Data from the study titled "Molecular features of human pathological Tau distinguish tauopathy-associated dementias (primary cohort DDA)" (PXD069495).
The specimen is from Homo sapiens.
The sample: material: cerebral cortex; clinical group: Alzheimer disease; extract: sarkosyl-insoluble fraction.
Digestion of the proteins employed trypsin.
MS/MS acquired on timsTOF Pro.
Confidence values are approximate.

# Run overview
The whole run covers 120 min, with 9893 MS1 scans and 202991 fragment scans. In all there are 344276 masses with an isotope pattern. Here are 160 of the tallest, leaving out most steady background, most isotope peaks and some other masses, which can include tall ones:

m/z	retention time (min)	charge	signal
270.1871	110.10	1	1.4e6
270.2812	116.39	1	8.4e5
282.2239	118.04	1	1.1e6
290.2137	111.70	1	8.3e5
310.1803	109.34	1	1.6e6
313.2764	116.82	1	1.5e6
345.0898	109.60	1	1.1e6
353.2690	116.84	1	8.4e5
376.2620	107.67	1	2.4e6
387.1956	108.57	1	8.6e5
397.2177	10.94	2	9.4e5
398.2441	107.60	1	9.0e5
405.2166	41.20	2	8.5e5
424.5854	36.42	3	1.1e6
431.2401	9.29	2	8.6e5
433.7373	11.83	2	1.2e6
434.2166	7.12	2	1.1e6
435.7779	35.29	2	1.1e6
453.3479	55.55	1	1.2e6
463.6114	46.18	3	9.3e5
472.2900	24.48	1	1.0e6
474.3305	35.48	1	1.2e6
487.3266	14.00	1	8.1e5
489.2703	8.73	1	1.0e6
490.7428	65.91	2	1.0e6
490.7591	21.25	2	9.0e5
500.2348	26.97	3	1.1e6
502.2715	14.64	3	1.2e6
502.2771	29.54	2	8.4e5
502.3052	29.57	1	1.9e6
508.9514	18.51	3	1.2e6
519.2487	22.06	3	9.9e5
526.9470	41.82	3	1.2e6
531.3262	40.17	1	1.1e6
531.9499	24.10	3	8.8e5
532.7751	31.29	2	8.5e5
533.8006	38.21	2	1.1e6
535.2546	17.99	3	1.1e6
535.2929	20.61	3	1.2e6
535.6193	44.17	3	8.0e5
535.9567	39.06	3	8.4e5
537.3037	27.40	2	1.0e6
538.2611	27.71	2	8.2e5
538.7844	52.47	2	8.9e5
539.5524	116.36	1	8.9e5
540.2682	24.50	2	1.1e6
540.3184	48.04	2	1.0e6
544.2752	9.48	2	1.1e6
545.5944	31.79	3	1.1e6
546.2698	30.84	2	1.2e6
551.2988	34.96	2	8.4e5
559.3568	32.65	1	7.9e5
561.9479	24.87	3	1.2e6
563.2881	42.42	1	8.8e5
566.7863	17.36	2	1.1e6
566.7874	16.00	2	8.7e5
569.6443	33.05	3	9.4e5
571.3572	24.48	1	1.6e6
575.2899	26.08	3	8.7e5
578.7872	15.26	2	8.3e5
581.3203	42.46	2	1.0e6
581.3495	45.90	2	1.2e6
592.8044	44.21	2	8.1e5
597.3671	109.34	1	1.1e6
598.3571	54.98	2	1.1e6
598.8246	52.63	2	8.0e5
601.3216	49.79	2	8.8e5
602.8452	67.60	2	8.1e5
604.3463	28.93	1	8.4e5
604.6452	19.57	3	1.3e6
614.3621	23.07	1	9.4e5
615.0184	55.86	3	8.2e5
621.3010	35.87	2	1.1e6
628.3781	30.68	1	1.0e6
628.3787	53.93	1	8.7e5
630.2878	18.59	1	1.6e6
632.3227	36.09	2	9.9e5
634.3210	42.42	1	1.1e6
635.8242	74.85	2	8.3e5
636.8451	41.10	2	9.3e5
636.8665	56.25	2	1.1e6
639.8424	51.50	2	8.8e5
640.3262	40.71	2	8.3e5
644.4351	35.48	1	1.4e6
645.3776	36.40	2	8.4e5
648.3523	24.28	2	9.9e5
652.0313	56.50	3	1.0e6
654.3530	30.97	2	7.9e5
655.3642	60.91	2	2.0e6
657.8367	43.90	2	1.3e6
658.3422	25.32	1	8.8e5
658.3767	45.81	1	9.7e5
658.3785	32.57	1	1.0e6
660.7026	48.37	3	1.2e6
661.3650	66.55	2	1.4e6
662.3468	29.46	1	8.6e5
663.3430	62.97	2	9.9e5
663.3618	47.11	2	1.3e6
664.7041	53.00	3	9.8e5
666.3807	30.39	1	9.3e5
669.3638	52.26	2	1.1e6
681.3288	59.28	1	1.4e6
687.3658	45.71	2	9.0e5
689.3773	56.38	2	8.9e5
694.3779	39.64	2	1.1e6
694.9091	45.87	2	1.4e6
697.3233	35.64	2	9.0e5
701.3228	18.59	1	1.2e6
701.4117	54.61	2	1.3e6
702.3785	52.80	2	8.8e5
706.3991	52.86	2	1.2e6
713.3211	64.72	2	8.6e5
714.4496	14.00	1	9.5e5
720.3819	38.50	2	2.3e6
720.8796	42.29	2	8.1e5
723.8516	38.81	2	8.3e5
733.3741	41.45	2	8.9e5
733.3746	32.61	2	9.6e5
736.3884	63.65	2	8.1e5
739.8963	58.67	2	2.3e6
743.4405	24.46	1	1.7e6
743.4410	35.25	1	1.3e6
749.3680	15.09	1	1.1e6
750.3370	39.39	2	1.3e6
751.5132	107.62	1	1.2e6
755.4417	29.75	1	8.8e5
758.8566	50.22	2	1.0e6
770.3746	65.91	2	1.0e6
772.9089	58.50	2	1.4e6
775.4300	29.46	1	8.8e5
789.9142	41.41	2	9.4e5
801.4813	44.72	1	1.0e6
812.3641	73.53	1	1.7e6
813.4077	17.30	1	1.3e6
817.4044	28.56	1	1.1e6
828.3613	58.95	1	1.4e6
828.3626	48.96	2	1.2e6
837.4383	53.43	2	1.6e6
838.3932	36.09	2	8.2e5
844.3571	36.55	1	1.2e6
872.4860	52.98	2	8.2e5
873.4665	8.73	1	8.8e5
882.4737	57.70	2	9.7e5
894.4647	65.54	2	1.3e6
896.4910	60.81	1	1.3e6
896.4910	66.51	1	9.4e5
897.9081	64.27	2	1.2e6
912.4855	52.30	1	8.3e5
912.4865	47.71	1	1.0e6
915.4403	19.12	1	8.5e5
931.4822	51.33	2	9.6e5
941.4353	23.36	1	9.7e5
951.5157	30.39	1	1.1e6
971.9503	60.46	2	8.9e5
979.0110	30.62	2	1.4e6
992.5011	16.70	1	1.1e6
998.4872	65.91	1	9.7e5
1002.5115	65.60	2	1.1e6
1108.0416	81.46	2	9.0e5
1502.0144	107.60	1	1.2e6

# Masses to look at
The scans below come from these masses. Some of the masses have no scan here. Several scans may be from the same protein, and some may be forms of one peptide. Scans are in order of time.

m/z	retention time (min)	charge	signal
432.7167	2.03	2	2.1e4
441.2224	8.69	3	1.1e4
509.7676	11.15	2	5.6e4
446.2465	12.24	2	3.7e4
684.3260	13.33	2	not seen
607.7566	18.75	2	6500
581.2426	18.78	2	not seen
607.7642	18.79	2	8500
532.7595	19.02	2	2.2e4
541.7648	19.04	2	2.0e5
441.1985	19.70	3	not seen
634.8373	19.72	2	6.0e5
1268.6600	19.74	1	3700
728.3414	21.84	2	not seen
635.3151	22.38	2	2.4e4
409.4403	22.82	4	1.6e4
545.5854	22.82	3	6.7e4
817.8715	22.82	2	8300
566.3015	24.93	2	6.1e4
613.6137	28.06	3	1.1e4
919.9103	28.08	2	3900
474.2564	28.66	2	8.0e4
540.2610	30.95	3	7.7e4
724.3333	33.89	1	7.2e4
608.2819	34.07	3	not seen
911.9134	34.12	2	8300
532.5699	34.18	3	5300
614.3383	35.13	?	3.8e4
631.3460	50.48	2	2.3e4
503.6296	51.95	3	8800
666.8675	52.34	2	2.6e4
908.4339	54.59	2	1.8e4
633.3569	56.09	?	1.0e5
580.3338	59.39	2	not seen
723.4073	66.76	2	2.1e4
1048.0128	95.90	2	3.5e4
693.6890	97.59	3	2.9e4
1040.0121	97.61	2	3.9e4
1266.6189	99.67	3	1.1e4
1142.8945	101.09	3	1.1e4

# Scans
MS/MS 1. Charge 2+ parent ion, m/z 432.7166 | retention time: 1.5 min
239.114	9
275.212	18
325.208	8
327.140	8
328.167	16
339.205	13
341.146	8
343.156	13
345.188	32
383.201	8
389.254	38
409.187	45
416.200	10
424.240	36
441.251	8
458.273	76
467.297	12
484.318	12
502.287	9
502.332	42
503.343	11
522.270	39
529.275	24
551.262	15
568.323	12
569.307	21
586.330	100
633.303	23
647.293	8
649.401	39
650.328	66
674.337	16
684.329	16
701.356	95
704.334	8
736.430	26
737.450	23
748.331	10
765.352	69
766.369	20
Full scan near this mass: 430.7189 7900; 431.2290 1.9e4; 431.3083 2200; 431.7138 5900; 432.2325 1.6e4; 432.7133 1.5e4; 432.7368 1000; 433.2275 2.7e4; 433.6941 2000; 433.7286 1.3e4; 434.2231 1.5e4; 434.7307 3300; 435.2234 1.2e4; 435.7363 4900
Sequences that fit:
#1 VDQLSM(+15.99)R (prob. 99%)
Source protein: Syntaxin-binding protein 1 (STXBP1, P61764)
Annotation: [(343.16, "b3"), (345.19, "y3-CH4SO"), (409.19, "y3"), (458.27, "y4-CH4SO"), (522.27, "y4"), (586.33, "y5-CH4SO"), (633.30, "y5-NH3"), (650.33, "y5"), (701.36, "y6-CH4SO"), (748.33, "y6-NH3"), (765.35, "y6")]

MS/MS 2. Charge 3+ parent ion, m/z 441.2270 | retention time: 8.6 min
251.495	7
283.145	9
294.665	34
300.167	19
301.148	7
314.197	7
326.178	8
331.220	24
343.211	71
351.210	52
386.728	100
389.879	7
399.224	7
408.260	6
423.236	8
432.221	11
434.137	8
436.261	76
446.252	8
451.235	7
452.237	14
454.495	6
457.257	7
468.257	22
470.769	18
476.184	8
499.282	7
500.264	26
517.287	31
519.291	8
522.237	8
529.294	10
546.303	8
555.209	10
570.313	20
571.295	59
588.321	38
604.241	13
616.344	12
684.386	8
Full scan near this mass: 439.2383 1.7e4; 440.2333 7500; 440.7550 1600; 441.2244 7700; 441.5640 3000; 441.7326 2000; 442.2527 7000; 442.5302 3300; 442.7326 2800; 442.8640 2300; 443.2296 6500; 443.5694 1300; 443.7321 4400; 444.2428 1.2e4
Sequences that fit: not identified

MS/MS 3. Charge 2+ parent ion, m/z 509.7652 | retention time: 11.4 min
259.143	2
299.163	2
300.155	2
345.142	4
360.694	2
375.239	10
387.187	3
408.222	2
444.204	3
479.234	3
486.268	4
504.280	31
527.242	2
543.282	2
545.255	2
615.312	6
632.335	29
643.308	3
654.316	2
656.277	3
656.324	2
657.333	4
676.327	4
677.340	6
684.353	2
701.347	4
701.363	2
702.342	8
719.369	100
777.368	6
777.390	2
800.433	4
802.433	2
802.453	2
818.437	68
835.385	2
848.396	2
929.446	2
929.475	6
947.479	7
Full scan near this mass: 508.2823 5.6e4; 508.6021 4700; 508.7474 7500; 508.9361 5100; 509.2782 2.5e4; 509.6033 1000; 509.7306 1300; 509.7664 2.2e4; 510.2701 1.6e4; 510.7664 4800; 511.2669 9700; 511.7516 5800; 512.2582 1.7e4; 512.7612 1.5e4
Sequences that fit:
#1 AEVSQEVTR (prob. 99%)
Source protein: Syntaxin-binding protein 1 (STXBP1, P61764)
Annotation: [(259.14, "y2-NH3"), (300.16, "b3"), (345.14, "int SQE"), (375.24, "y3"), (387.19, "b4"), (486.27, "y4-H2O"), (504.28, "y4"), (615.31, "y5-NH3"), (632.34, "y5"), (701.36, "y6-H2O"), (702.34, "y6-NH3"), (719.37, "y6"), (800.43, "y7-H2O"), (818.44, "y7"), (929.48, "y8-H2O"), (947.48, "y8")]

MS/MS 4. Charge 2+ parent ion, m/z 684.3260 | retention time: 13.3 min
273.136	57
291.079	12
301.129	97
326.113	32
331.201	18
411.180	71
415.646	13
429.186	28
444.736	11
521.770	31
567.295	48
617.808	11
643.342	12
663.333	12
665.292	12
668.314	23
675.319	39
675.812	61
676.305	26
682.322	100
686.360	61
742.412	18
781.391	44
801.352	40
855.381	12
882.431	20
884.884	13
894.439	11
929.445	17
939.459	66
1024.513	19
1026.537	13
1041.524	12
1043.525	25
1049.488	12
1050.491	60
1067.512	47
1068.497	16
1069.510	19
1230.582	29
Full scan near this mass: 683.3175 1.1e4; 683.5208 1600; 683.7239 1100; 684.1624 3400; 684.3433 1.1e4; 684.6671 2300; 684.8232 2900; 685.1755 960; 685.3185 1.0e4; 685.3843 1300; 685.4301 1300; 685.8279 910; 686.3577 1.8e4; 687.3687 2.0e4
Sequences that fit:
#1 HYQGTVDKLC(+47.98)R (prob. 90%)
Source protein: Syntaxin-binding protein 1 (STXBP1, P61764)
Annotation: [(273.14, "a2"), (301.13, "b2"), (326.11, "y2"), (411.18, "b3-H2O"), (429.19, "b3"), (521.77, "b9²⁺"), (567.30, "y4"), (665.29, "y5-NH3"), (668.31, "b6-H2O"), (675.32, "p-H2O²⁺"), (675.81, "p-NH3²⁺"), (682.32, "y5"), (781.39, "y6"), (801.35, "b7"), (882.43, "y7"), (929.45, "b8"), (939.46, "y8"), (1024.51, "b9-H2O"), (1049.49, "y9-H2O"), (1050.49, "y9-NH3"), (1067.51, "y9"), (1230.58, "y10")]

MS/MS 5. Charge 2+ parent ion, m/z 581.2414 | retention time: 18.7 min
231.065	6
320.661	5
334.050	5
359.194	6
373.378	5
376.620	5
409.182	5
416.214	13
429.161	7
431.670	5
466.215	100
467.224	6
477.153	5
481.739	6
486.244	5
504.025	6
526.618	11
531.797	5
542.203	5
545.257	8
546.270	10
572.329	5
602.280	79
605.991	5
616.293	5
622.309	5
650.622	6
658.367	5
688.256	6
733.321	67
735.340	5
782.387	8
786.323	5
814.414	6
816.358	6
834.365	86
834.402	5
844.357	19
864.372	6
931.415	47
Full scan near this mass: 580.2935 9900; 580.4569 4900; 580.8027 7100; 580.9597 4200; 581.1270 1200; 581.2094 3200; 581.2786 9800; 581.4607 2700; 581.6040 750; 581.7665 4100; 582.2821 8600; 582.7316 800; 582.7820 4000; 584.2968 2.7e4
Sequences that fit:
#1 DDPTMGEGPDK (prob. 99%)
Source protein: Syntaxin-binding protein 1 (STXBP1, P61764)
Annotation: [(231.07, "b2"), (359.19, "y3"), (416.21, "y4"), (429.16, "b4"), (466.22, "y9²⁺"), (545.26, "y5"), (602.28, "y6"), (733.32, "y7"), (816.36, "y8-H2O"), (834.37, "y8"), (931.42, "y9")]

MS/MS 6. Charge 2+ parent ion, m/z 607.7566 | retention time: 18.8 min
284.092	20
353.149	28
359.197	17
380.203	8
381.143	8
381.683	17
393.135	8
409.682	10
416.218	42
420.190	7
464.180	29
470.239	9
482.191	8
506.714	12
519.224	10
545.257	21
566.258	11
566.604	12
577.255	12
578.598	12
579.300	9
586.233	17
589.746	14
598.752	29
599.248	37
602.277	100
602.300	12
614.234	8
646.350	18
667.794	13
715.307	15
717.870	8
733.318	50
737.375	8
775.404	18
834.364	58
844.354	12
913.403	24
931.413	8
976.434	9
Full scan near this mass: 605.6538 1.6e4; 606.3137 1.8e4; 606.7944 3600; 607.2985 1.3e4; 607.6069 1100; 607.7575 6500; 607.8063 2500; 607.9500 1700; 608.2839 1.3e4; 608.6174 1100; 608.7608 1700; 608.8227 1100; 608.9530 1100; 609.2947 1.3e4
Sequences that fit:
#1 ADD(-18.01)PTMGEGPDK (prob. 45%)
#2 AD(-18.01)DPTMGEGPDK (prob. 45%)
Source protein: Syntaxin-binding protein 1 (STXBP1, P61764)
Annotation under the best match: [(284.09, "b3"), (353.15, "a4"), (359.20, "y3"), (381.14, "b4"), (416.22, "y4"), (464.18, "b5-H2O"), (482.19, "b5"), (545.26, "y5"), (598.75, "p-H2O²⁺"), (599.25, "p-NH3²⁺"), (602.28, "y6"), (715.31, "y7-H2O"), (733.32, "y7"), (834.36, "y8"), (913.40, "y9-H2O"), (931.41, "y9")]

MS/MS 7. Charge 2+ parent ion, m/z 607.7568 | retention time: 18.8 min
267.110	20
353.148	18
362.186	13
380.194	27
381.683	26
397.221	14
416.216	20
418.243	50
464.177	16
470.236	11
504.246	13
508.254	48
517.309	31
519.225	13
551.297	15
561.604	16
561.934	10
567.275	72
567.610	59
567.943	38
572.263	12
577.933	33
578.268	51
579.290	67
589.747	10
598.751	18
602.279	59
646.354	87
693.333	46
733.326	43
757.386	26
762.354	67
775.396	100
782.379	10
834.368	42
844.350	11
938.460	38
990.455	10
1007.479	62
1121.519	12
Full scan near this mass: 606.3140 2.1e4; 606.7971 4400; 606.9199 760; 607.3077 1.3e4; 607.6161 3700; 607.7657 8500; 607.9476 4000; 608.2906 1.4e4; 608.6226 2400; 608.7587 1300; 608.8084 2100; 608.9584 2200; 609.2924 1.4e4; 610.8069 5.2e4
Sequences that fit:
#1 AD(-18.01)DPTMGEGPDK (prob. 20%)
#2 ADD(-18.01)PTMGEGPDK (prob. 20%)
Source protein: Syntaxin-binding protein 1 (STXBP1, P61764), if the peptide is right
Annotation under the best match: [(416.22, "y4"), (464.18, "b5-H2O"), (598.75, "p-H2O²⁺"), (602.28, "y6"), (733.33, "y7"), (834.37, "y8")]

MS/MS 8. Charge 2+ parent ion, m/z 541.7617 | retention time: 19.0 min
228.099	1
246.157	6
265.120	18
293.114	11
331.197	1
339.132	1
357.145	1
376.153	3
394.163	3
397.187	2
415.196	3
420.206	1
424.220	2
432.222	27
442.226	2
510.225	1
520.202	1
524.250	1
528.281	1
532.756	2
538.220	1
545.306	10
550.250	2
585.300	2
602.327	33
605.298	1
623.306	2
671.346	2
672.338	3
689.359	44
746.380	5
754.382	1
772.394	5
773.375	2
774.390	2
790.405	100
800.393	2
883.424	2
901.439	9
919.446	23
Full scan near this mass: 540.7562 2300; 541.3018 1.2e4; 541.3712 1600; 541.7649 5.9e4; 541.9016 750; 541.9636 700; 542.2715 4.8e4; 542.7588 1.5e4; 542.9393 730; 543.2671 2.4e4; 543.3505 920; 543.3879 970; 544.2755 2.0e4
Sequences that fit:
#1 YETSGIGEAR (prob. 99%)
Source protein: Syntaxin-binding protein 1 (STXBP1, P61764)
Annotation: [(246.16, "y2"), (265.12, "a2"), (293.11, "b2"), (376.15, "b3-H2O"), (394.16, "b3"), (415.20, "y4-NH3"), (432.22, "y4"), (510.23, "a5"), (520.20, "b5-H2O"), (528.28, "y5-NH3"), (532.76, "p-H2O²⁺"), (538.22, "b5"), (545.31, "y5"), (585.30, "y6-NH3"), (602.33, "y6"), (671.35, "y7-H2O"), (672.34, "y7-NH3"), (689.36, "y7"), (772.39, "y8-H2O"), (773.38, "y8-NH3"), (790.41, "y8"), (901.44, "y9-H2O"), (919.45, "y9")]

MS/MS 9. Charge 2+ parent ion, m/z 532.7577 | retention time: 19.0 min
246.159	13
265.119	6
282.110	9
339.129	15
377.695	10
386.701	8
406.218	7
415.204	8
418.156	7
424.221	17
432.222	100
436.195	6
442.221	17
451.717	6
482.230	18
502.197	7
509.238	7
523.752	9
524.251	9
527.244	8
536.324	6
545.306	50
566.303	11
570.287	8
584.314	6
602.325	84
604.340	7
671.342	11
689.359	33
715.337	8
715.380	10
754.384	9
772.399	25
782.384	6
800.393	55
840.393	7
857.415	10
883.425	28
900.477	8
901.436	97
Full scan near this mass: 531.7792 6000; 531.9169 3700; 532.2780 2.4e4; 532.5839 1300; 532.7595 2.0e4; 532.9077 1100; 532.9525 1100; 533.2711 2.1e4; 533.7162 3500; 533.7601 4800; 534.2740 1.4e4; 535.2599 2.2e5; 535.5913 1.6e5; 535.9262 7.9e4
Against scan 8, the neutral mass is about 18.01 Da lighter. Shared peaks include that scan's y2, y4, y5, y6 and y7. Shifted by that mass: scan 8's y8 to 772.40, y9 to 901.44.
Sequences that fit:
#1 YET(-18.01)SGIGEAR (prob. 85%)
Source protein: Syntaxin-binding protein 1 (STXBP1, P61764)
Annotation: [(246.16, "y2"), (265.12, "a2"), (377.70, "y8-H2O²⁺"), (386.70, "y8²⁺"), (432.22, "y4"), (442.22, "y9-H2O²⁺"), (502.20, "b5-H2O"), (523.75, "p-H2O²⁺"), (524.25, "p-NH3²⁺"), (545.31, "y5"), (584.31, "y6-H2O"), (602.33, "y6"), (671.34, "y7-H2O"), (689.36, "y7"), (754.38, "y8-H2O"), (772.40, "y8"), (883.43, "y9-H2O"), (901.44, "y9")]

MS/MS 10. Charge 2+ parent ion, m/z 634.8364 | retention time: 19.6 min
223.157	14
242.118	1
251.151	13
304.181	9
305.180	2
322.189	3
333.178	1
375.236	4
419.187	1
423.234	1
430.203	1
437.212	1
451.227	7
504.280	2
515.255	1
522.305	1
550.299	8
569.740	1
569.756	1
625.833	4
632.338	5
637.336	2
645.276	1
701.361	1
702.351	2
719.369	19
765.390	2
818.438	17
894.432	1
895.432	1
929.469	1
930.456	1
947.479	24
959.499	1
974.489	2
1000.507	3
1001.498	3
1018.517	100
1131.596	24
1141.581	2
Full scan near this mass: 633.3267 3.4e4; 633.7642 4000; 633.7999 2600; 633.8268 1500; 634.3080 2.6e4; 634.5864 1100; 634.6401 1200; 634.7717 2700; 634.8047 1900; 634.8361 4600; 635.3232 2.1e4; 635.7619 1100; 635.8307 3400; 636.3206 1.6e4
Relative to scan 3, this peptide measures about 250.14 Da heavier. Shared peaks include that scan's y3, y4, y5, y6, y7 and y8. Moved by the same mass: scan 3's b3 to 550.30 (b5 here), b4 to 637.34 (b6 here).
Sequences that fit:
#1 HIAEVSQEVTR (prob. 99%)
Source protein: Syntaxin-binding protein 1 (STXBP1, P61764)
Annotation: [(223.16, "a2"), (251.15, "b2"), (304.18, "b3-H2O"), (322.19, "b3"), (375.24, "y3"), (423.23, "a4"), (451.23, "b4"), (504.28, "y4"), (522.31, "a5"), (550.30, "b5"), (625.83, "p-H2O²⁺"), (632.34, "y5"), (637.34, "b6"), (701.36, "y6-H2O"), (702.35, "y6-NH3"), (719.37, "y6"), (765.39, "b7"), (818.44, "y7"), (894.43, "b8"), (895.43, "b8+i"), (929.47, "y8-H2O"), (930.46, "y8-NH3"), (947.48, "y8"), (1000.51, "y9-H2O"), (1001.50, "y9-NH3"), (1018.52, "y9"), (1131.60, "y10")]

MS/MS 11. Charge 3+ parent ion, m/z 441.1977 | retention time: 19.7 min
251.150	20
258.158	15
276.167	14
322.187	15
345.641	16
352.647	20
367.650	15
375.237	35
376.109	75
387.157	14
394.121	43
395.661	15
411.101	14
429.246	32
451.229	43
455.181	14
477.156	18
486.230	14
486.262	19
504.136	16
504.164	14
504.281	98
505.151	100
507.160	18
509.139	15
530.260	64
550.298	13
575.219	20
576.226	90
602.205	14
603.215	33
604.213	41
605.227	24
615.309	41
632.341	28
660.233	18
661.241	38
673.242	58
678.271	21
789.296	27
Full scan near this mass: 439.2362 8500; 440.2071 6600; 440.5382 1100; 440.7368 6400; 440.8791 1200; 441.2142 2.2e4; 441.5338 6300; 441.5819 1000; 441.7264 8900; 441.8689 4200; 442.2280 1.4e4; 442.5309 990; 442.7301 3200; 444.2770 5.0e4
Relative to scan 10, the neutral mass is about 52.91 Da heavier. Recurring here: that scan's b2, b3, y3, y4 and y5. Shifted by that mass: that scan's b4 to 504.14, b5 to 603.22.
Sequences that fit:
#1 HIAEVSQEVTR + an iron(III) ion in place of three protons (+52.911 Da) (site open) (prob. 90%)
Source protein: Syntaxin-binding protein 1 (STXBP1, P61764)
Annotation: [(251.15, "b2"), (258.16, "y2-H2O"), (276.17, "y2"), (322.19, "b3"), (375.24, "y3"), (486.26, "y4-H2O"), (504.14, "b4"), (504.28, "y4"), (575.22, "a5"), (603.22, "b5"), (615.31, "y5-NH3"), (632.34, "y5")]

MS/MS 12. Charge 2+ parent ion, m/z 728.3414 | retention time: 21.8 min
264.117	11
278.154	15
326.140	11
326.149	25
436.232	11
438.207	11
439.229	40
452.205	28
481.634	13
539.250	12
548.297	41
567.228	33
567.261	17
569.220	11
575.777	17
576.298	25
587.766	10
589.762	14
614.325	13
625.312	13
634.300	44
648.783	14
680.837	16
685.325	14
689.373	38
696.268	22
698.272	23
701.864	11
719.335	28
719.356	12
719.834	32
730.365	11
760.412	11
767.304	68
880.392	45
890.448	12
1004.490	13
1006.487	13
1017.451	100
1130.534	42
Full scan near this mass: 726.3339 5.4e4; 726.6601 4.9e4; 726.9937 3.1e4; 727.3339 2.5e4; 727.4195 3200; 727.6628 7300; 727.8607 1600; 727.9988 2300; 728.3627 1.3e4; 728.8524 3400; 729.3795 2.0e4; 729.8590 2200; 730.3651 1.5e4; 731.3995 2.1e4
Sequences that fit:
#1 STHLHLAEDC(+71.04)MK (prob. 99%)
Source protein: Syntaxin-binding protein 1 (STXBP1, P61764)
Annotation: [(278.15, "y2"), (326.15, "b3"), (436.23, "b8-H2O²⁺"), (439.23, "b4"), (452.21, "y3"), (548.30, "a5"), (567.23, "y4"), (576.30, "b5"), (589.76, "b10²⁺"), (634.30, "y10²⁺"), (689.37, "b6"), (696.27, "y5"), (719.34, "p-H2O²⁺"), (719.83, "p-NH3²⁺"), (760.41, "b7"), (767.30, "y6"), (880.39, "y7"), (1004.49, "b9"), (1017.45, "y8"), (1130.53, "y9")]

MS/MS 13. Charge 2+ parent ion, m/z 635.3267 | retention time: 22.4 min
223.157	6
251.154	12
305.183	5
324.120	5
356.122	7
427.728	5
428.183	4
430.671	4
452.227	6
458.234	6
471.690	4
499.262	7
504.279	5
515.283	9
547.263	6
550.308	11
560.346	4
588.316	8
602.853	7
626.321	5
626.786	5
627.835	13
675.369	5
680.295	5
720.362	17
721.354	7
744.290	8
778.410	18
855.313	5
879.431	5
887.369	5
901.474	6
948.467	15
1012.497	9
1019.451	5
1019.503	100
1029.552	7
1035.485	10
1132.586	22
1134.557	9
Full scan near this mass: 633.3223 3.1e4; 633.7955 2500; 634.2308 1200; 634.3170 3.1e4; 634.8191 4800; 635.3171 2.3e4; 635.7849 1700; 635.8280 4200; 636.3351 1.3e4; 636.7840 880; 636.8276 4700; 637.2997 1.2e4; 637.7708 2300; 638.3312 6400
Compared with scan 10, the neutral mass is about 0.98 Da heavier. Shared peaks include that scan's b2, b5 and y4. Moved by the same mass: scan 10's y6 to 720.36, y8 to 948.47, y9 to 1019.50, y10 to 1132.59.
Sequences that fit:
#1 HIAEVSQ(+0.98)EVTR (prob. 95%)
Source protein: Syntaxin-binding protein 1 (STXBP1, P61764)
Annotation: [(223.16, "a2"), (251.15, "b2"), (504.28, "y4"), (550.31, "b5"), (626.32, "p-H2O²⁺"), (720.36, "y6"), (948.47, "y8"), (1019.50, "y9"), (1132.59, "y10")]

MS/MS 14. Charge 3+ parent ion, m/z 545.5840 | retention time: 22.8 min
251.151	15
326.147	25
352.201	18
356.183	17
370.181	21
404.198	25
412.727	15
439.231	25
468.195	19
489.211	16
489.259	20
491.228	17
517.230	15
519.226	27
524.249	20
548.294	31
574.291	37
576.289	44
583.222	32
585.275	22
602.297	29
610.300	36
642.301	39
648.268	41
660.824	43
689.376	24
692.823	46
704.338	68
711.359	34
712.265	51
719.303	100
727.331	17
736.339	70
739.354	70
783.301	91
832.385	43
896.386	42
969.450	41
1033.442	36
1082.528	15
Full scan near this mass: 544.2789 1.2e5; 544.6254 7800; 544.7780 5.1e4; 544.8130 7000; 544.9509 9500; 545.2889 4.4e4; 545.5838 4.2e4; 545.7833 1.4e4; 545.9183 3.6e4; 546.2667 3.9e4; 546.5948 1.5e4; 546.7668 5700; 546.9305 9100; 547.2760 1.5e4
Sequences that fit:
#1 YSTHLHLAEDC(+71.04)M(+15.99)K (prob. 99%)
Source protein: Syntaxin-binding protein 1 (STXBP1, P61764)
Annotation: [(251.15, "int HL"), (326.15, "int STH"), (352.20, "int THL"), (370.18, "b6²⁺"), (404.20, "y3-CH4SO"), (439.23, "int STHL"), (468.20, "y3"), (489.21, "b4"), (489.26, "int THLH"), (491.23, "y12³⁺"), (517.23, "y8²⁺"), (519.23, "y4-CH4SO"), (524.25, "p-CH4SO³⁺"), (583.22, "y4"), (602.30, "b5"), (610.30, "y10-CH4SO²⁺"), (642.30, "y10²⁺"), (648.27, "y5-CH4SO"), (660.82, "y11-CH4SO²⁺"), (692.82, "y11²⁺"), (704.34, "y12-CH4SO²⁺"), (711.36, "a6"), (712.27, "y5"), (719.30, "y6-CH4SO"), (727.33, "y12-H2O²⁺"), (736.34, "y12²⁺"), (739.35, "b6"), (783.30, "y6"), (832.39, "y7-CH4SO"), (896.39, "y7"), (969.45, "y8-CH4SO"), (1033.44, "y8"), (1082.53, "y9-CH4SO")]

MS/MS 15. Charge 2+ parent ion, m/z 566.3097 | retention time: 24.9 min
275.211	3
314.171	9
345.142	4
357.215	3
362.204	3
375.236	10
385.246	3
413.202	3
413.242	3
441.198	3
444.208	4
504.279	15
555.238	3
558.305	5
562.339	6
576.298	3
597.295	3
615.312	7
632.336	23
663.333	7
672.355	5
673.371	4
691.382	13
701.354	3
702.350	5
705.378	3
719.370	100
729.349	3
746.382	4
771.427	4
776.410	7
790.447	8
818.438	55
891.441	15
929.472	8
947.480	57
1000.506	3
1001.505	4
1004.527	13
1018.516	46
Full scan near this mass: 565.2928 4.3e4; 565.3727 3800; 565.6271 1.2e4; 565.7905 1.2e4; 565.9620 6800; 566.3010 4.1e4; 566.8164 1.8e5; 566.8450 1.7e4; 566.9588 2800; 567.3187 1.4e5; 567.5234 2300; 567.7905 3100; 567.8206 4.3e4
Against scan 3, the neutral mass is about 113.09 Da heavier. Recurring here: that scan's y3, y4, y5, y6, y7 and y8. Moved by the same mass: that scan's b3 to 413.24 (b4 here).
Sequences that fit:
#1 IAEVSQEVTR (prob. 99%)
Source protein: Syntaxin-binding protein 1 (STXBP1, P61764)
Annotation: [(314.17, "b3"), (345.14, "int SQE"), (375.24, "y3"), (385.25, "a4"), (413.24, "b4"), (444.21, "int EVSQ"), (504.28, "y4"), (615.31, "y5-NH3"), (632.34, "y5"), (701.35, "y6-H2O"), (719.37, "y6"), (818.44, "y7"), (929.47, "y8-H2O"), (947.48, "y8"), (1000.51, "y9-H2O"), (1001.51, "y9-H2O+i"), (1018.52, "y9")]

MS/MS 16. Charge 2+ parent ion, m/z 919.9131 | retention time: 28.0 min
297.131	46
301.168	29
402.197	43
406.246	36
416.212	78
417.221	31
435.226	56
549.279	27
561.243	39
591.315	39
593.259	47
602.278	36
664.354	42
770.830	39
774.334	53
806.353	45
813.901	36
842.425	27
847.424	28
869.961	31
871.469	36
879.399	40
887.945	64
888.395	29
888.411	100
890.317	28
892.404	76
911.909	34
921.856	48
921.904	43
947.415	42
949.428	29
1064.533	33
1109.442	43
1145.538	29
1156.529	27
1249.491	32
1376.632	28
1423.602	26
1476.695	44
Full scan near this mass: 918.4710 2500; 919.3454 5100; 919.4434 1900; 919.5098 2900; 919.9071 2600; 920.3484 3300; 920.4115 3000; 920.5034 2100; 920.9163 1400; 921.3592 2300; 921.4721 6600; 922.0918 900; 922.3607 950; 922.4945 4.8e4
Sequences that fit:
#1 LDAYKADDPTM(+15.99)GEGPDK (prob. 90%)
Source protein: Syntaxin-binding protein 1 (STXBP1, P61764)
Annotation: [(416.21, "y4"), (591.32, "b5"), (602.28, "y6"), (892.40, "b8"), (947.42, "y9"), (1423.60, "b13")]

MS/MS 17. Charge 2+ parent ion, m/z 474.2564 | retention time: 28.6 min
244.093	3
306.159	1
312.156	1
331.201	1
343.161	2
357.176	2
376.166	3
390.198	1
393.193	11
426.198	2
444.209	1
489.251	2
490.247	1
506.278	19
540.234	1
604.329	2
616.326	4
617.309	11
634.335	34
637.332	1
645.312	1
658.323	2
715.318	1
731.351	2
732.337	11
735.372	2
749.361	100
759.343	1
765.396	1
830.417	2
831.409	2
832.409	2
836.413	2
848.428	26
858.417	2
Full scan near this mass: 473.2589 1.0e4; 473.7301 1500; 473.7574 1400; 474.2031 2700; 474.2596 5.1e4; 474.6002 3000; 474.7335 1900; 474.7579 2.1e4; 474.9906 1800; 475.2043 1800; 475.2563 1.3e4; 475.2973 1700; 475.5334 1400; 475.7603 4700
Sequences that fit:
#1 VVDQLSMR (prob. 99%)
Source protein: Syntaxin-binding protein 1 (STXBP1, P61764)
Annotation: [(244.09, "int DQ"), (306.16, "y2"), (343.16, "int VDQ"), (357.18, "int DQL"), (376.17, "y3-NH3"), (393.19, "y3"), (444.21, "int DQLS"), (489.25, "y4-NH3"), (506.28, "y4"), (616.33, "y5-H2O"), (617.31, "y5-NH3"), (634.34, "y5"), (731.35, "y6-H2O"), (732.34, "y6-NH3"), (749.36, "y6"), (830.42, "y7-H2O"), (831.41, "y7-NH3"), (832.41, "y7-NH3+i"), (848.43, "y7")]

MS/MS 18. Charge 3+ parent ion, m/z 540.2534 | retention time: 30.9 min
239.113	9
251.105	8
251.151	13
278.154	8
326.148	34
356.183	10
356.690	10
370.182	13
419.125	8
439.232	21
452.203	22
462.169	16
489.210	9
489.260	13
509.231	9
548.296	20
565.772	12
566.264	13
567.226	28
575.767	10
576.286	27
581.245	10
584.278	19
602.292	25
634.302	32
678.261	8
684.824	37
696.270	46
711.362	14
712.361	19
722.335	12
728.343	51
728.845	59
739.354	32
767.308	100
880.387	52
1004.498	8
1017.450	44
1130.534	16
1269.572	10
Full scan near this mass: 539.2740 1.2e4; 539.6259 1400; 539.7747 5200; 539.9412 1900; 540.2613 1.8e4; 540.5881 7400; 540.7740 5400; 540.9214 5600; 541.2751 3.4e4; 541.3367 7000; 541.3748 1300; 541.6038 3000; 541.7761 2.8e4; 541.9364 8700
Relative to scan 14, the neutral mass is about 15.99 Da lighter. The peaks in common include scan 14's b4, b5, b6 and b6²⁺. Shifted by that mass: scan 14's y3 to 452.20, y4 to 567.23, y5 to 696.27, y6 to 767.31, y7 to 880.39.
Sequences that fit:
#1 YSTHLHLAEDC(+71.04)MK (prob. 99%)
Source protein: Syntaxin-binding protein 1 (STXBP1, P61764)
Annotation: [(239.11, "int TH"), (251.11, "b2"), (251.15, "int HL"), (278.15, "y2"), (326.15, "int STH"), (370.18, "b6²⁺"), (419.13, "int EDC(+71.04)"), (439.23, "int STHL"), (452.20, "y3"), (489.21, "b4"), (489.26, "int THLH"), (509.23, "y8²⁺"), (565.77, "y9²⁺"), (567.23, "y4"), (584.28, "b10²⁺"), (602.29, "b5"), (634.30, "y10²⁺"), (678.26, "y5-H2O"), (684.82, "y11²⁺"), (696.27, "y5"), (711.36, "a6"), (728.34, "y12²⁺"), (728.85, "y12²⁺+i"), (739.35, "b6"), (767.31, "y6"), (880.39, "y7"), (1017.45, "y8"), (1130.53, "y9")]

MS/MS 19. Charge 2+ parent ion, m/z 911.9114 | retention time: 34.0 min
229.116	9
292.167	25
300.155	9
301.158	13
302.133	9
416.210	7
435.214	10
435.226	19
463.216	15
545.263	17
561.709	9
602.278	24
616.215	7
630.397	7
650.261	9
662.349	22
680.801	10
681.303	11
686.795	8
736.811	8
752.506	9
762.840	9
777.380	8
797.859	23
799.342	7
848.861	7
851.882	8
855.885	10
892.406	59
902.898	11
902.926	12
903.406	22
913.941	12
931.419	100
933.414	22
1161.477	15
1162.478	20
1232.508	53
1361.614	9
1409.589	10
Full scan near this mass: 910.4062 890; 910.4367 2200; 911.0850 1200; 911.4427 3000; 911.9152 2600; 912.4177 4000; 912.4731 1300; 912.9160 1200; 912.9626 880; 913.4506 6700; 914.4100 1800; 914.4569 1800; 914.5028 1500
Relative to scan 16, this peptide measures about 16.00 Da lighter. Recurring here: scan 16's b8, y4 and y6. Shifted by that mass: that scan's y9 to 931.42.
Sequences that fit:
#1 LDAYKADDPTMGEGPDK (prob. 99%)
Source protein: Syntaxin-binding protein 1 (STXBP1, P61764)
Annotation: [(229.12, "b2"), (292.17, "int YK"), (300.16, "b3"), (416.21, "y4"), (435.23, "a4"), (463.22, "b4"), (545.26, "y5"), (602.28, "y6"), (662.35, "b6"), (680.80, "y13²⁺"), (681.30, "y13²⁺+i"), (777.38, "b7"), (797.86, "y15²⁺"), (892.41, "b8"), (902.90, "p-H2O²⁺"), (903.41, "p-NH3²⁺"), (931.42, "y9"), (1161.48, "y11"), (1162.48, "y11+i"), (1232.51, "y12")]

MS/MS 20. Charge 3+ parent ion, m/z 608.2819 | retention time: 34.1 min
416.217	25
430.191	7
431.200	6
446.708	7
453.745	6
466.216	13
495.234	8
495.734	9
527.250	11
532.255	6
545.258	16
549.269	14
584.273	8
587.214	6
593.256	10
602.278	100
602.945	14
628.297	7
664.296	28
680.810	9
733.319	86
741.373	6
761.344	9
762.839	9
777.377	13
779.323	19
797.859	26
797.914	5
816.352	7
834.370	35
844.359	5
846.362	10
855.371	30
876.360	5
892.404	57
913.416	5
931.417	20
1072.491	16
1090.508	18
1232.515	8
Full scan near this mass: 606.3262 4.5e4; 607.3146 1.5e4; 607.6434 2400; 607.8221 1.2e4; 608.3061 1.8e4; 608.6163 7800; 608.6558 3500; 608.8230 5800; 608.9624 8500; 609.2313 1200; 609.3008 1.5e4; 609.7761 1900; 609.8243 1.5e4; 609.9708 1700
Same neutral mass as scan 19, in a different charge state and at about the same time. Recurring here: scan 19's b8, y4, y5, y6, y9, y12, y13²⁺ and y15²⁺.
Sequences that fit:
#1 LDAYKADDPTMGEGPDK (prob. 99%)
Source protein: Syntaxin-binding protein 1 (STXBP1, P61764)
Annotation: [(416.22, "y4"), (430.19, "int KADD"), (446.71, "b8²⁺"), (466.22, "y9²⁺"), (495.23, "b9²⁺"), (495.73, "b9²⁺+i"), (527.25, "y5-H2O"), (545.26, "y5"), (584.27, "y6-H2O"), (602.28, "y6"), (680.81, "y13²⁺"), (733.32, "y7"), (777.38, "b7"), (797.86, "y15²⁺"), (816.35, "y8-H2O"), (834.37, "y8"), (846.36, "y16-H2O²⁺"), (855.37, "y16²⁺"), (892.40, "b8"), (913.42, "y9-H2O"), (931.42, "y9"), (1072.49, "b10-H2O"), (1090.51, "b10"), (1232.52, "y12")]

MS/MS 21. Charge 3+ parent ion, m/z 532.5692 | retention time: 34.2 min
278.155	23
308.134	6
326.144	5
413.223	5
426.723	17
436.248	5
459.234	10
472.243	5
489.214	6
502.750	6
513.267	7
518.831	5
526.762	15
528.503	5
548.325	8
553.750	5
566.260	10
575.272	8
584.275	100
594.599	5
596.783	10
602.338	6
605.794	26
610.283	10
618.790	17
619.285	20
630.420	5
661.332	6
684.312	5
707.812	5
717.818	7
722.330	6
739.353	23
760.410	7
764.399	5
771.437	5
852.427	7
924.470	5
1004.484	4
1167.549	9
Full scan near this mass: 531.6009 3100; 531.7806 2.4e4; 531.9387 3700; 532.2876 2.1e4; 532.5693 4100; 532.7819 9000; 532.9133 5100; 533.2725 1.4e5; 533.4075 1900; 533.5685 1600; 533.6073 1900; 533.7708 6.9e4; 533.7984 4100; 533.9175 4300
Sequences that fit:
#1 YSTHLHLAEDC(+47.98)MK (prob. 40%)
Source protein: Syntaxin-binding protein 1 (STXBP1, P61764), if the peptide is right
Annotation: [(278.16, "y2"), (308.13, "int STH-H2O"), (326.14, "int STH"), (426.72, "b7²⁺"), (489.21, "b4"), (526.76, "b9²⁺"), (575.27, "b10-H2O²⁺"), (584.28, "b10²⁺"), (707.81, "y12-H2O²⁺"), (739.35, "b6"), (852.43, "b7"), (1167.55, "b10")]

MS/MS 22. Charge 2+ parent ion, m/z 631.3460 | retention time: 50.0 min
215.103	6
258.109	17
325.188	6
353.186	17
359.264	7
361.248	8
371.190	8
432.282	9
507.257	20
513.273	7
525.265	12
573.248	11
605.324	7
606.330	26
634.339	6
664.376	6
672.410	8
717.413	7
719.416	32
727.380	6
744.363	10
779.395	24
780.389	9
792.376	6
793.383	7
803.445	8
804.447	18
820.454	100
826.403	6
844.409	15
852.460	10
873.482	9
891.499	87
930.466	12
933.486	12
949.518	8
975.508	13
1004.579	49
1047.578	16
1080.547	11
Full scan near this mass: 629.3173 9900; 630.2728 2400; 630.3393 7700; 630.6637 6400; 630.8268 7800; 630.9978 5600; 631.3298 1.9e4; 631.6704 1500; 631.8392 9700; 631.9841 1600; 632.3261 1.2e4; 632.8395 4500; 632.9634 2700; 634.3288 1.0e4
Sequences that fit:
#1 EQIATLC(+71.04)ATLK (prob. 99%)
Source protein: Syntaxin-binding protein 1 (STXBP1, P61764)
Annotation: [(258.11, "b2"), (353.19, "b3-H2O"), (361.25, "y3"), (371.19, "b3"), (432.28, "y4"), (525.27, "b5-H2O"), (606.33, "y5"), (719.42, "y6"), (803.45, "y7-NH3"), (820.45, "y7"), (873.48, "y8-H2O"), (891.50, "y8"), (1004.58, "y9")]

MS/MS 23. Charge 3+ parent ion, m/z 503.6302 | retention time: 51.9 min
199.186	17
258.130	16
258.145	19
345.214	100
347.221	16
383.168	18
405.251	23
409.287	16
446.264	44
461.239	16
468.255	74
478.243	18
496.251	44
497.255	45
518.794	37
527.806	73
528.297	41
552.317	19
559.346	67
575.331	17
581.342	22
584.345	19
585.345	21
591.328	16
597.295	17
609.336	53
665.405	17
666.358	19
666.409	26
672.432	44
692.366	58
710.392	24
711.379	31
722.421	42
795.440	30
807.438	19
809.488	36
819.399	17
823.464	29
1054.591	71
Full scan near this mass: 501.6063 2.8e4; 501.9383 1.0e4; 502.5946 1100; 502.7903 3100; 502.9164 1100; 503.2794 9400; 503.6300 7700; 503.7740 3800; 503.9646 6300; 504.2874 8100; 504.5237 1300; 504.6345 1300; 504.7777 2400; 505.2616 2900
Sequences that fit:
#1 EVLIGSTHILTPTK (prob. 99%)
Source protein: a variant or close relative of Syntaxin-binding protein 1 (STXBP1, P61764)
Annotation: [(258.15, "int IGS"), (345.21, "y3"), (383.17, "int GSTH"), (405.25, "y7²⁺"), (446.26, "y4"), (518.79, "y10-H2O²⁺"), (527.81, "y10²⁺"), (559.35, "y5"), (575.33, "y11-H2O²⁺"), (584.35, "y11²⁺"), (672.43, "y6"), (809.49, "y7"), (1054.59, "y10")]

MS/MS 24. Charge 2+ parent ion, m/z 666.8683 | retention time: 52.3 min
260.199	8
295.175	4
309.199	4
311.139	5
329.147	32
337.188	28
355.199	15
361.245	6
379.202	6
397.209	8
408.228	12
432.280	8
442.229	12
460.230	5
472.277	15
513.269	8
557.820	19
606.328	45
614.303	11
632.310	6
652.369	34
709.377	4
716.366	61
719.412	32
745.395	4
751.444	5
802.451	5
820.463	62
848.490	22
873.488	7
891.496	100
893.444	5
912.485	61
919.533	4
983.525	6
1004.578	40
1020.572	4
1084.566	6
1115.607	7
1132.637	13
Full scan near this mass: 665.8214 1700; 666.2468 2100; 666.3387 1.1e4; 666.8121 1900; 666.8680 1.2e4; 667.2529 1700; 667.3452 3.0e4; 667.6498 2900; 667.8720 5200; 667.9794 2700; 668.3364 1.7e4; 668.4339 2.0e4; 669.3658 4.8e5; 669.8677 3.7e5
Relative to scan 22, this peptide measures about 71.04 Da heavier. Shared peaks include scan 22's y3, y4, y5, y6, y7, y8 and y9. Shifted by that mass: that scan's b2 to 329.15 (b3 here), b3 to 442.23 (b4 here).
Sequences that fit:
#1 AEQIATLC(+71.04)ATLK (prob. 99%)
Source protein: Syntaxin-binding protein 1 (STXBP1, P61764)
Annotation: [(260.20, "y2"), (311.14, "b3-H2O"), (329.15, "b3"), (361.25, "y3"), (432.28, "y4"), (442.23, "b4"), (513.27, "b5"), (557.82, "y10-H2O²⁺"), (606.33, "y5"), (709.38, "b7-H2O"), (719.41, "y6"), (802.45, "y7-H2O"), (820.46, "y7"), (873.49, "y8-H2O"), (891.50, "y8"), (1004.58, "y9"), (1115.61, "y10-NH3"), (1132.64, "y10")]

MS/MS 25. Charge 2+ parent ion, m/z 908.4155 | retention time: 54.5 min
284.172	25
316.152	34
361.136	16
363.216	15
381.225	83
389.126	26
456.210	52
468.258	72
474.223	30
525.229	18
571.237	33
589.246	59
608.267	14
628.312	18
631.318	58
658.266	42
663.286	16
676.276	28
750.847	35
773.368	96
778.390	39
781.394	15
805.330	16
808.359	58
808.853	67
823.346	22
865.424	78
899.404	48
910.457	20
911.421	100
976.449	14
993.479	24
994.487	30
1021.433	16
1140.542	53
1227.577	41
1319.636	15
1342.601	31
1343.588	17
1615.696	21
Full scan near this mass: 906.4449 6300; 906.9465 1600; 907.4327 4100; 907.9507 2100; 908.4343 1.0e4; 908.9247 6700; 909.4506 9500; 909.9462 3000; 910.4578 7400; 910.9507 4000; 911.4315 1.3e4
Sequences that fit:
#1 SLDSADSFQSFYSPHK (prob. 99%)
Source protein: Syntaxin-binding protein 1 (STXBP1, P61764)
Annotation: [(284.17, "y2"), (316.15, "b3"), (361.14, "int SADS"), (363.22, "y3-H2O"), (381.23, "y3"), (456.21, "b5-H2O"), (468.26, "y4"), (474.22, "b5"), (571.24, "b6-H2O"), (589.25, "b6"), (631.32, "y5"), (658.27, "b7-H2O"), (663.29, "y11-NH3²⁺"), (676.28, "b7"), (750.85, "y13²⁺"), (778.39, "y6"), (805.33, "b8-H2O"), (808.36, "y14²⁺"), (823.35, "b8"), (865.42, "y7"), (899.40, "p-H2O²⁺"), (976.45, "y8-NH3"), (993.48, "y8"), (1140.54, "y9"), (1227.58, "y10"), (1342.60, "y11"), (1615.70, "y14")]

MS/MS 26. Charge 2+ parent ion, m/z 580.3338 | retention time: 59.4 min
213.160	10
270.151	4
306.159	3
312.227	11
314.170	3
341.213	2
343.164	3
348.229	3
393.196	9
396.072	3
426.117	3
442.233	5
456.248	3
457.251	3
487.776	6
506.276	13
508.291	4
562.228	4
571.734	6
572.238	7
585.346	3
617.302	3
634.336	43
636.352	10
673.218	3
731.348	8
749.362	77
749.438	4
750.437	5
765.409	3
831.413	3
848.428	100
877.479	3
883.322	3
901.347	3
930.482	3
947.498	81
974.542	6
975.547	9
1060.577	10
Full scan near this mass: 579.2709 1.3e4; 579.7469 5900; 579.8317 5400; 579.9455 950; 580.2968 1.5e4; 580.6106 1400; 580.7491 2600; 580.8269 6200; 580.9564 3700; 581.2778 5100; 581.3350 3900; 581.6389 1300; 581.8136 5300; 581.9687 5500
Relative to scan 17, the neutral mass is about 212.15 Da heavier. Shared peaks include that scan's y2, y3, y4, y5, y6 and y7.
Sequences that fit:
#1 VLVVDQLSMR (prob. 99%)
Source protein: Syntaxin-binding protein 1 (STXBP1, P61764)
Annotation: [(213.16, "b2"), (306.16, "y2"), (312.23, "b3"), (314.17, "int VVD"), (343.16, "int VDQ"), (393.20, "y3"), (442.23, "int VVDQ"), (456.25, "int VDQL"), (506.28, "y4"), (617.30, "y5-NH3"), (634.34, "y5"), (731.35, "y6-H2O"), (749.36, "y6"), (750.44, "b7-NH3"), (831.41, "y7-NH3"), (848.43, "y7"), (930.48, "y8-NH3"), (947.50, "y8"), (1060.58, "y9")]

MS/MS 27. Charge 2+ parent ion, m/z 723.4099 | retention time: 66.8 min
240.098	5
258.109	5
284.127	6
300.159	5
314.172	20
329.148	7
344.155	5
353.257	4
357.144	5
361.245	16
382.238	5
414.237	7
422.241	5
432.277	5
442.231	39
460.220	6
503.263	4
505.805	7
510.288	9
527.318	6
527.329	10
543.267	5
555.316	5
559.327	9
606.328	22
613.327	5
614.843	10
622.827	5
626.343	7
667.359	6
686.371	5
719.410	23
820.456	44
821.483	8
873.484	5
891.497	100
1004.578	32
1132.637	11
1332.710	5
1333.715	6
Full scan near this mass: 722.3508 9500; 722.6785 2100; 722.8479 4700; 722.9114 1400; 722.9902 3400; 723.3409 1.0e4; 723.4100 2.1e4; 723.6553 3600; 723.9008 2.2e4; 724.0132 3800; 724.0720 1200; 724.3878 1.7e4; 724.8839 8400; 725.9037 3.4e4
Relative to scan 24, the neutral mass is about 113.08 Da heavier. Recurring here: that scan's y3, y4, y5, y6, y7, y8, y9 and y10. Shifted by that mass: that scan's b3 to 442.23 (b4 here), b4 to 555.32 (b5 here), b5 to 626.34 (b6 here).
Sequences that fit:
#1 LAEQIATLC(+71.04)ATLK (prob. 99%)
Source protein: Syntaxin-binding protein 1 (STXBP1, P61764)
Annotation: [(240.10, "int EQ-H2O"), (258.11, "int EQ"), (314.17, "b3"), (361.25, "y3"), (414.24, "a4"), (432.28, "y4"), (442.23, "b4"), (460.22, "int ATLC(+71.04)"), (527.32, "a5"), (555.32, "b5"), (606.33, "y5"), (622.83, "y11-NH3²⁺"), (626.34, "b6"), (719.41, "y6"), (820.46, "y7"), (873.48, "y8-H2O"), (891.50, "y8"), (1004.58, "y9"), (1132.64, "y10"), (1332.71, "y12"), (1333.72, "y12+i")]

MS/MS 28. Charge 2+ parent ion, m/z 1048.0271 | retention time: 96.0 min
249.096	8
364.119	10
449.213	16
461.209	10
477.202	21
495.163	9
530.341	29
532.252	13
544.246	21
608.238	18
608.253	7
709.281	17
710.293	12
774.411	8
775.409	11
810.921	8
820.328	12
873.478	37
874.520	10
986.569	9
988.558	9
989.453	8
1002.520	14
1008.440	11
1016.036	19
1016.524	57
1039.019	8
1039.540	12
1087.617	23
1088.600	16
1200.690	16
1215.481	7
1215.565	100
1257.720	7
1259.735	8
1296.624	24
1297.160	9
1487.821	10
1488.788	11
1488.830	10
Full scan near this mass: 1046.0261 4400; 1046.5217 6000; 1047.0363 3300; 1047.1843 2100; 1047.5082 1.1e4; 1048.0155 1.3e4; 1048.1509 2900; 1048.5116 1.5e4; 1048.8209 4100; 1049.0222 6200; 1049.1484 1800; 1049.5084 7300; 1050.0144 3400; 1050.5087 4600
Sequences that fit:
#1 M(+15.99)TDIMTEGITIVEDINKR (prob. 98%)
Source protein: Syntaxin-binding protein 1 (STXBP1, P61764)
Annotation: [(364.12, "b3"), (461.21, "int TDIM"), (477.20, "b4"), (530.34, "y4"), (544.25, "b5-CH4SO"), (608.24, "b5"), (709.28, "b6"), (774.41, "y6"), (820.33, "b7-H2O"), (873.48, "y7"), (986.57, "y8"), (1008.44, "b9"), (1039.02, "p-H2O²⁺"), (1087.62, "y9"), (1200.69, "y10"), (1257.72, "y11"), (1487.82, "y13"), (1488.83, "y13+i")]

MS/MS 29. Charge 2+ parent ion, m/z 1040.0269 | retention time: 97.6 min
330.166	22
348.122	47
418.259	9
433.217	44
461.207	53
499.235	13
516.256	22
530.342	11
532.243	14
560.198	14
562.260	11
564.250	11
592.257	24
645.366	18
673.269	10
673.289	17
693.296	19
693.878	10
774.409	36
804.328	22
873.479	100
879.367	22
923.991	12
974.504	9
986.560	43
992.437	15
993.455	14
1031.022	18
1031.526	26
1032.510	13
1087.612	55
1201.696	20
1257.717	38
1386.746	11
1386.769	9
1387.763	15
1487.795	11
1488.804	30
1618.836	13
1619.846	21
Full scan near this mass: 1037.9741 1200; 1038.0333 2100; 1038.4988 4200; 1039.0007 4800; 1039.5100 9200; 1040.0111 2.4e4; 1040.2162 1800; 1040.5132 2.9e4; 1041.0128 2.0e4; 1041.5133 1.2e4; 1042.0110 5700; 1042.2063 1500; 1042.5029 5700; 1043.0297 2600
Relative to scan 28, this peptide measures about 16.00 Da lighter. The peaks in common include that scan's y4, y6, y7, y8, y9, y11 and y13. Shifted by that mass: scan 28's b3 to 348.12, b4 to 461.21, b6 to 693.30, b9 to 992.44.
Sequences that fit:
#1 MTDIMTEGITIVEDINKR (prob. 99%)
Source protein: Syntaxin-binding protein 1 (STXBP1, P61764)
Annotation: [(330.17, "int TDI"), (348.12, "b3"), (461.21, "b4"), (530.34, "y4"), (564.25, "a5"), (592.26, "b5"), (645.37, "y5"), (693.30, "b6"), (693.88, "y12²⁺"), (774.41, "y6"), (804.33, "b7-H2O"), (873.48, "y7"), (879.37, "b8"), (923.99, "y16²⁺"), (974.50, "y17²⁺"), (986.56, "y8"), (992.44, "b9"), (1031.02, "p-H2O²⁺"), (1031.53, "p-NH3²⁺"), (1087.61, "y9"), (1257.72, "y11"), (1386.77, "y12"), (1387.76, "y12+i"), (1487.80, "y13"), (1618.84, "y14"), (1619.85, "y14+i")]

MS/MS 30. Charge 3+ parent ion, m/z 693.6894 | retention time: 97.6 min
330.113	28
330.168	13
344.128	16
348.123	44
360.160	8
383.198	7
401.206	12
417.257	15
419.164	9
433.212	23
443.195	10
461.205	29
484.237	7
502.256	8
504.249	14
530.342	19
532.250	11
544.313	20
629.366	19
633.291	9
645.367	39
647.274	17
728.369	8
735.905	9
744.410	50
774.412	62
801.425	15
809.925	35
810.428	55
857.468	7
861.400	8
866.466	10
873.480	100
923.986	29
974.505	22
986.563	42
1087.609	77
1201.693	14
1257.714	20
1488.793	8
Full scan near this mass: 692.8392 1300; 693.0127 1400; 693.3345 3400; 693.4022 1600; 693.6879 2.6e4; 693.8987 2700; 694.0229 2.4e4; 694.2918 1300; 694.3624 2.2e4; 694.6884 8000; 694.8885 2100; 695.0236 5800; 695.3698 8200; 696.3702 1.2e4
The same neutral mass as scan 29, at another charge and at about the same time. Shared peaks include scan 29's y5, y6, y7, y8, y9, y11, y16²⁺ and y17²⁺.
Sequences that fit:
#1 MTDIMTEGITIVEDINKR (prob. 99%)
Source protein: Syntaxin-binding protein 1 (STXBP1, P61764)
Annotation: [(330.11, "b3-H2O"), (330.17, "int TDI"), (348.12, "b3"), (360.16, "int DIM"), (401.21, "int TEGI"), (417.26, "y3"), (433.21, "a4"), (443.20, "b4-H2O"), (461.21, "b4"), (530.34, "y4"), (544.31, "y9²⁺"), (629.37, "y11²⁺"), (645.37, "y5"), (744.41, "y13²⁺"), (774.41, "y6"), (801.43, "y14-NH3²⁺"), (809.93, "y14²⁺"), (810.43, "y14²⁺+i"), (857.47, "y15-H2O²⁺"), (866.47, "y15²⁺"), (873.48, "y7"), (923.99, "y16²⁺"), (974.51, "y17²⁺"), (986.56, "y8"), (1087.61, "y9"), (1257.71, "y11")]

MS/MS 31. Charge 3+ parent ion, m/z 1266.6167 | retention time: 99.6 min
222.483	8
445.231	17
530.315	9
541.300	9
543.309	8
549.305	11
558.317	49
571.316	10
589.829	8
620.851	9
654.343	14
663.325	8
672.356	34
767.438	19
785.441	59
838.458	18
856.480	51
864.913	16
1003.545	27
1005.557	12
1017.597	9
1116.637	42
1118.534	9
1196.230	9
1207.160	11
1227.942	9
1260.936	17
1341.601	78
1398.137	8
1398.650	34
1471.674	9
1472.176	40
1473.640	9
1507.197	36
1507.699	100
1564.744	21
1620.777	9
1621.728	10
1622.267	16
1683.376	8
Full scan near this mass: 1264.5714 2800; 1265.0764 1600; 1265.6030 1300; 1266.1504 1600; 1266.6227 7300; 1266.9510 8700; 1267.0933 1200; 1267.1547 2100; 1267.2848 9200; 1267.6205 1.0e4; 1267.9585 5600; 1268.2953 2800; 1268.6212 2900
Sequences that fit:
#1 TLTEINIAFLPYESQVYSLDSADSFQSFYSPHK (prob. 90%)
Source protein: Syntaxin-binding protein 1 (STXBP1, P61764)
Annotation: [(445.23, "b4"), (530.32, "a5"), (558.32, "b5"), (654.34, "b6-H2O"), (672.36, "b6"), (767.44, "b7-H2O"), (785.44, "b7"), (838.46, "b8-H2O"), (856.48, "b8"), (864.91, "y15²⁺"), (1003.55, "b9"), (1116.64, "b10"), (1260.94, "p-NH3³⁺"), (1341.60, "y23²⁺"), (1398.14, "y24²⁺"), (1471.67, "y25²⁺"), (1507.20, "y26²⁺"), (1507.70, "y26²⁺+i"), (1620.78, "y28²⁺")]

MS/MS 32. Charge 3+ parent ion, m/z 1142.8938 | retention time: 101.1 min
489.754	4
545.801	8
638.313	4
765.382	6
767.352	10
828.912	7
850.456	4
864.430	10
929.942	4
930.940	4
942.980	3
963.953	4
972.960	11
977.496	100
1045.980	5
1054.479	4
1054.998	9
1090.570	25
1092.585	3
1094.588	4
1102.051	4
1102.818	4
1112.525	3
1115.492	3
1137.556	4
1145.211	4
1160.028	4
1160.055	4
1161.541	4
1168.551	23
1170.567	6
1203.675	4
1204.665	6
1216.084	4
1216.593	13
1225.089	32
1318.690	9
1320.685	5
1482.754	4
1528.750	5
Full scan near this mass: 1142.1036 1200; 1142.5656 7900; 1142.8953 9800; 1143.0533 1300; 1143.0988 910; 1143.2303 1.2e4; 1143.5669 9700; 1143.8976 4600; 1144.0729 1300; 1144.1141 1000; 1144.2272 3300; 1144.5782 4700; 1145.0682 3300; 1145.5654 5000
Sequences that fit:
#1 GFDPSSPVLHELTFQAMSYDLLPIENDVYK as its M+1 isotope (prob. 40%)
#2 GFDPSSPVLHELTFQ(+0.98)AMSYDLLPIENDVYK (prob. 10%)
Source protein: Syntaxin-binding protein 1 (STXBP1, P61764), if the peptide is right
Annotation under the best match: [(545.80, "y9²⁺"), (638.31, "y5"), (767.35, "y6"), (963.95, "b18-H2O²⁺"), (972.96, "b18²⁺"), (977.50, "y8"), (1045.98, "b19-NH3²⁺"), (1054.48, "b19²⁺"), (1090.57, "y9"), (1160.03, "b21-NH3²⁺"), (1168.55, "b21²⁺"), (1203.68, "y10"), (1216.08, "b22-H2O²⁺"), (1216.59, "b22-NH3²⁺"), (1225.09, "b22²⁺"), (1318.69, "y11")]

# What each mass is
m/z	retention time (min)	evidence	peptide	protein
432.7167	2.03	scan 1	VDQLSM(+15.99)R	STXBP1
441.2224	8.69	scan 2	not assigned	-
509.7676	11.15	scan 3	AEVSQEVTR	STXBP1
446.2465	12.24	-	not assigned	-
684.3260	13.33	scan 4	HYQGTVDKLC(+47.98)R	STXBP1
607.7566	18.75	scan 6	ADD(-18.01)PTMGEGPDK (site uncertain)	STXBP1
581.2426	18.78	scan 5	DDPTMGEGPDK	STXBP1
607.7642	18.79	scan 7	AD(-18.01)DPTMGEGPDK (only a guess)	STXBP1, if the peptide is right
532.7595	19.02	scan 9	YET(-18.01)SGIGEAR	STXBP1
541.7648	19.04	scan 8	YETSGIGEAR	STXBP1
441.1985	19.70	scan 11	HIAEVSQEVTR plus an iron(III) ion in place of three protons (+52.911 Da), site not determined	STXBP1
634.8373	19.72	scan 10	HIAEVSQEVTR	STXBP1
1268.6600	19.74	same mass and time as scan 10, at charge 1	HIAEVSQEVTR	STXBP1
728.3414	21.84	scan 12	STHLHLAEDC(+71.04)MK	STXBP1
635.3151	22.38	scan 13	HIAEVSQ(+0.98)EVTR	STXBP1
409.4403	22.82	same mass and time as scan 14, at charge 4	YSTHLHLAEDC(+71.04)M(+15.99)K	STXBP1
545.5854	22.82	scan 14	YSTHLHLAEDC(+71.04)M(+15.99)K	STXBP1
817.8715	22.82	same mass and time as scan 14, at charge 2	YSTHLHLAEDC(+71.04)M(+15.99)K	STXBP1
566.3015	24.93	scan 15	IAEVSQEVTR	STXBP1
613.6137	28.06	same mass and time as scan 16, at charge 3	LDAYKADDPTM(+15.99)GEGPDK	STXBP1
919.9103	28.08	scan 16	LDAYKADDPTM(+15.99)GEGPDK	STXBP1
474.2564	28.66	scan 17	VVDQLSMR	STXBP1
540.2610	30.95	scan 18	YSTHLHLAEDC(+71.04)MK	STXBP1
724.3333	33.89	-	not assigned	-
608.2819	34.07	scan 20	LDAYKADDPTMGEGPDK	STXBP1
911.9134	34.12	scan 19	LDAYKADDPTMGEGPDK	STXBP1
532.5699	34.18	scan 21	YSTHLHLAEDC(+47.98)MK (only a guess)	STXBP1, if the peptide is right
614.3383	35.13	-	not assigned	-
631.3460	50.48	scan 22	EQIATLC(+71.04)ATLK	STXBP1
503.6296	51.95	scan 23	EVLIGSTHILTPTK	a variant or close relative of STXBP1
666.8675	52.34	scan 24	AEQIATLC(+71.04)ATLK	STXBP1
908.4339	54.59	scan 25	SLDSADSFQSFYSPHK	STXBP1
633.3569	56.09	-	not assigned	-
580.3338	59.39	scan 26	VLVVDQLSMR	STXBP1
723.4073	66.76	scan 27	LAEQIATLC(+71.04)ATLK	STXBP1
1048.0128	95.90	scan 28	M(+15.99)TDIMTEGITIVEDINKR	STXBP1
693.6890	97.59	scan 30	MTDIMTEGITIVEDINKR	STXBP1
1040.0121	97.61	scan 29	MTDIMTEGITIVEDINKR	STXBP1
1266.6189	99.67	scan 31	TLTEINIAFLPYESQVYSLDSADSFQSFYSPHK	STXBP1
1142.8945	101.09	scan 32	GFDPSSPVLHELTFQAMSYDLLPIENDVYK as its M+1 isotope (only a guess)	STXBP1, if the peptide is right

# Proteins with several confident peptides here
- Scans 1, 3, 4, 5, 6, 8, 9, 10, 11, 12, 13, 14, 15, 16, 17, 18, 19, 20, 22, 23, 24, 25, 26, 27, 28, 29, 30 and 31: 20 peptides of Syntaxin-binding protein 1 (STXBP1, P61764) or of its close relatives. Scans 7, 21 and 32 may belong here too.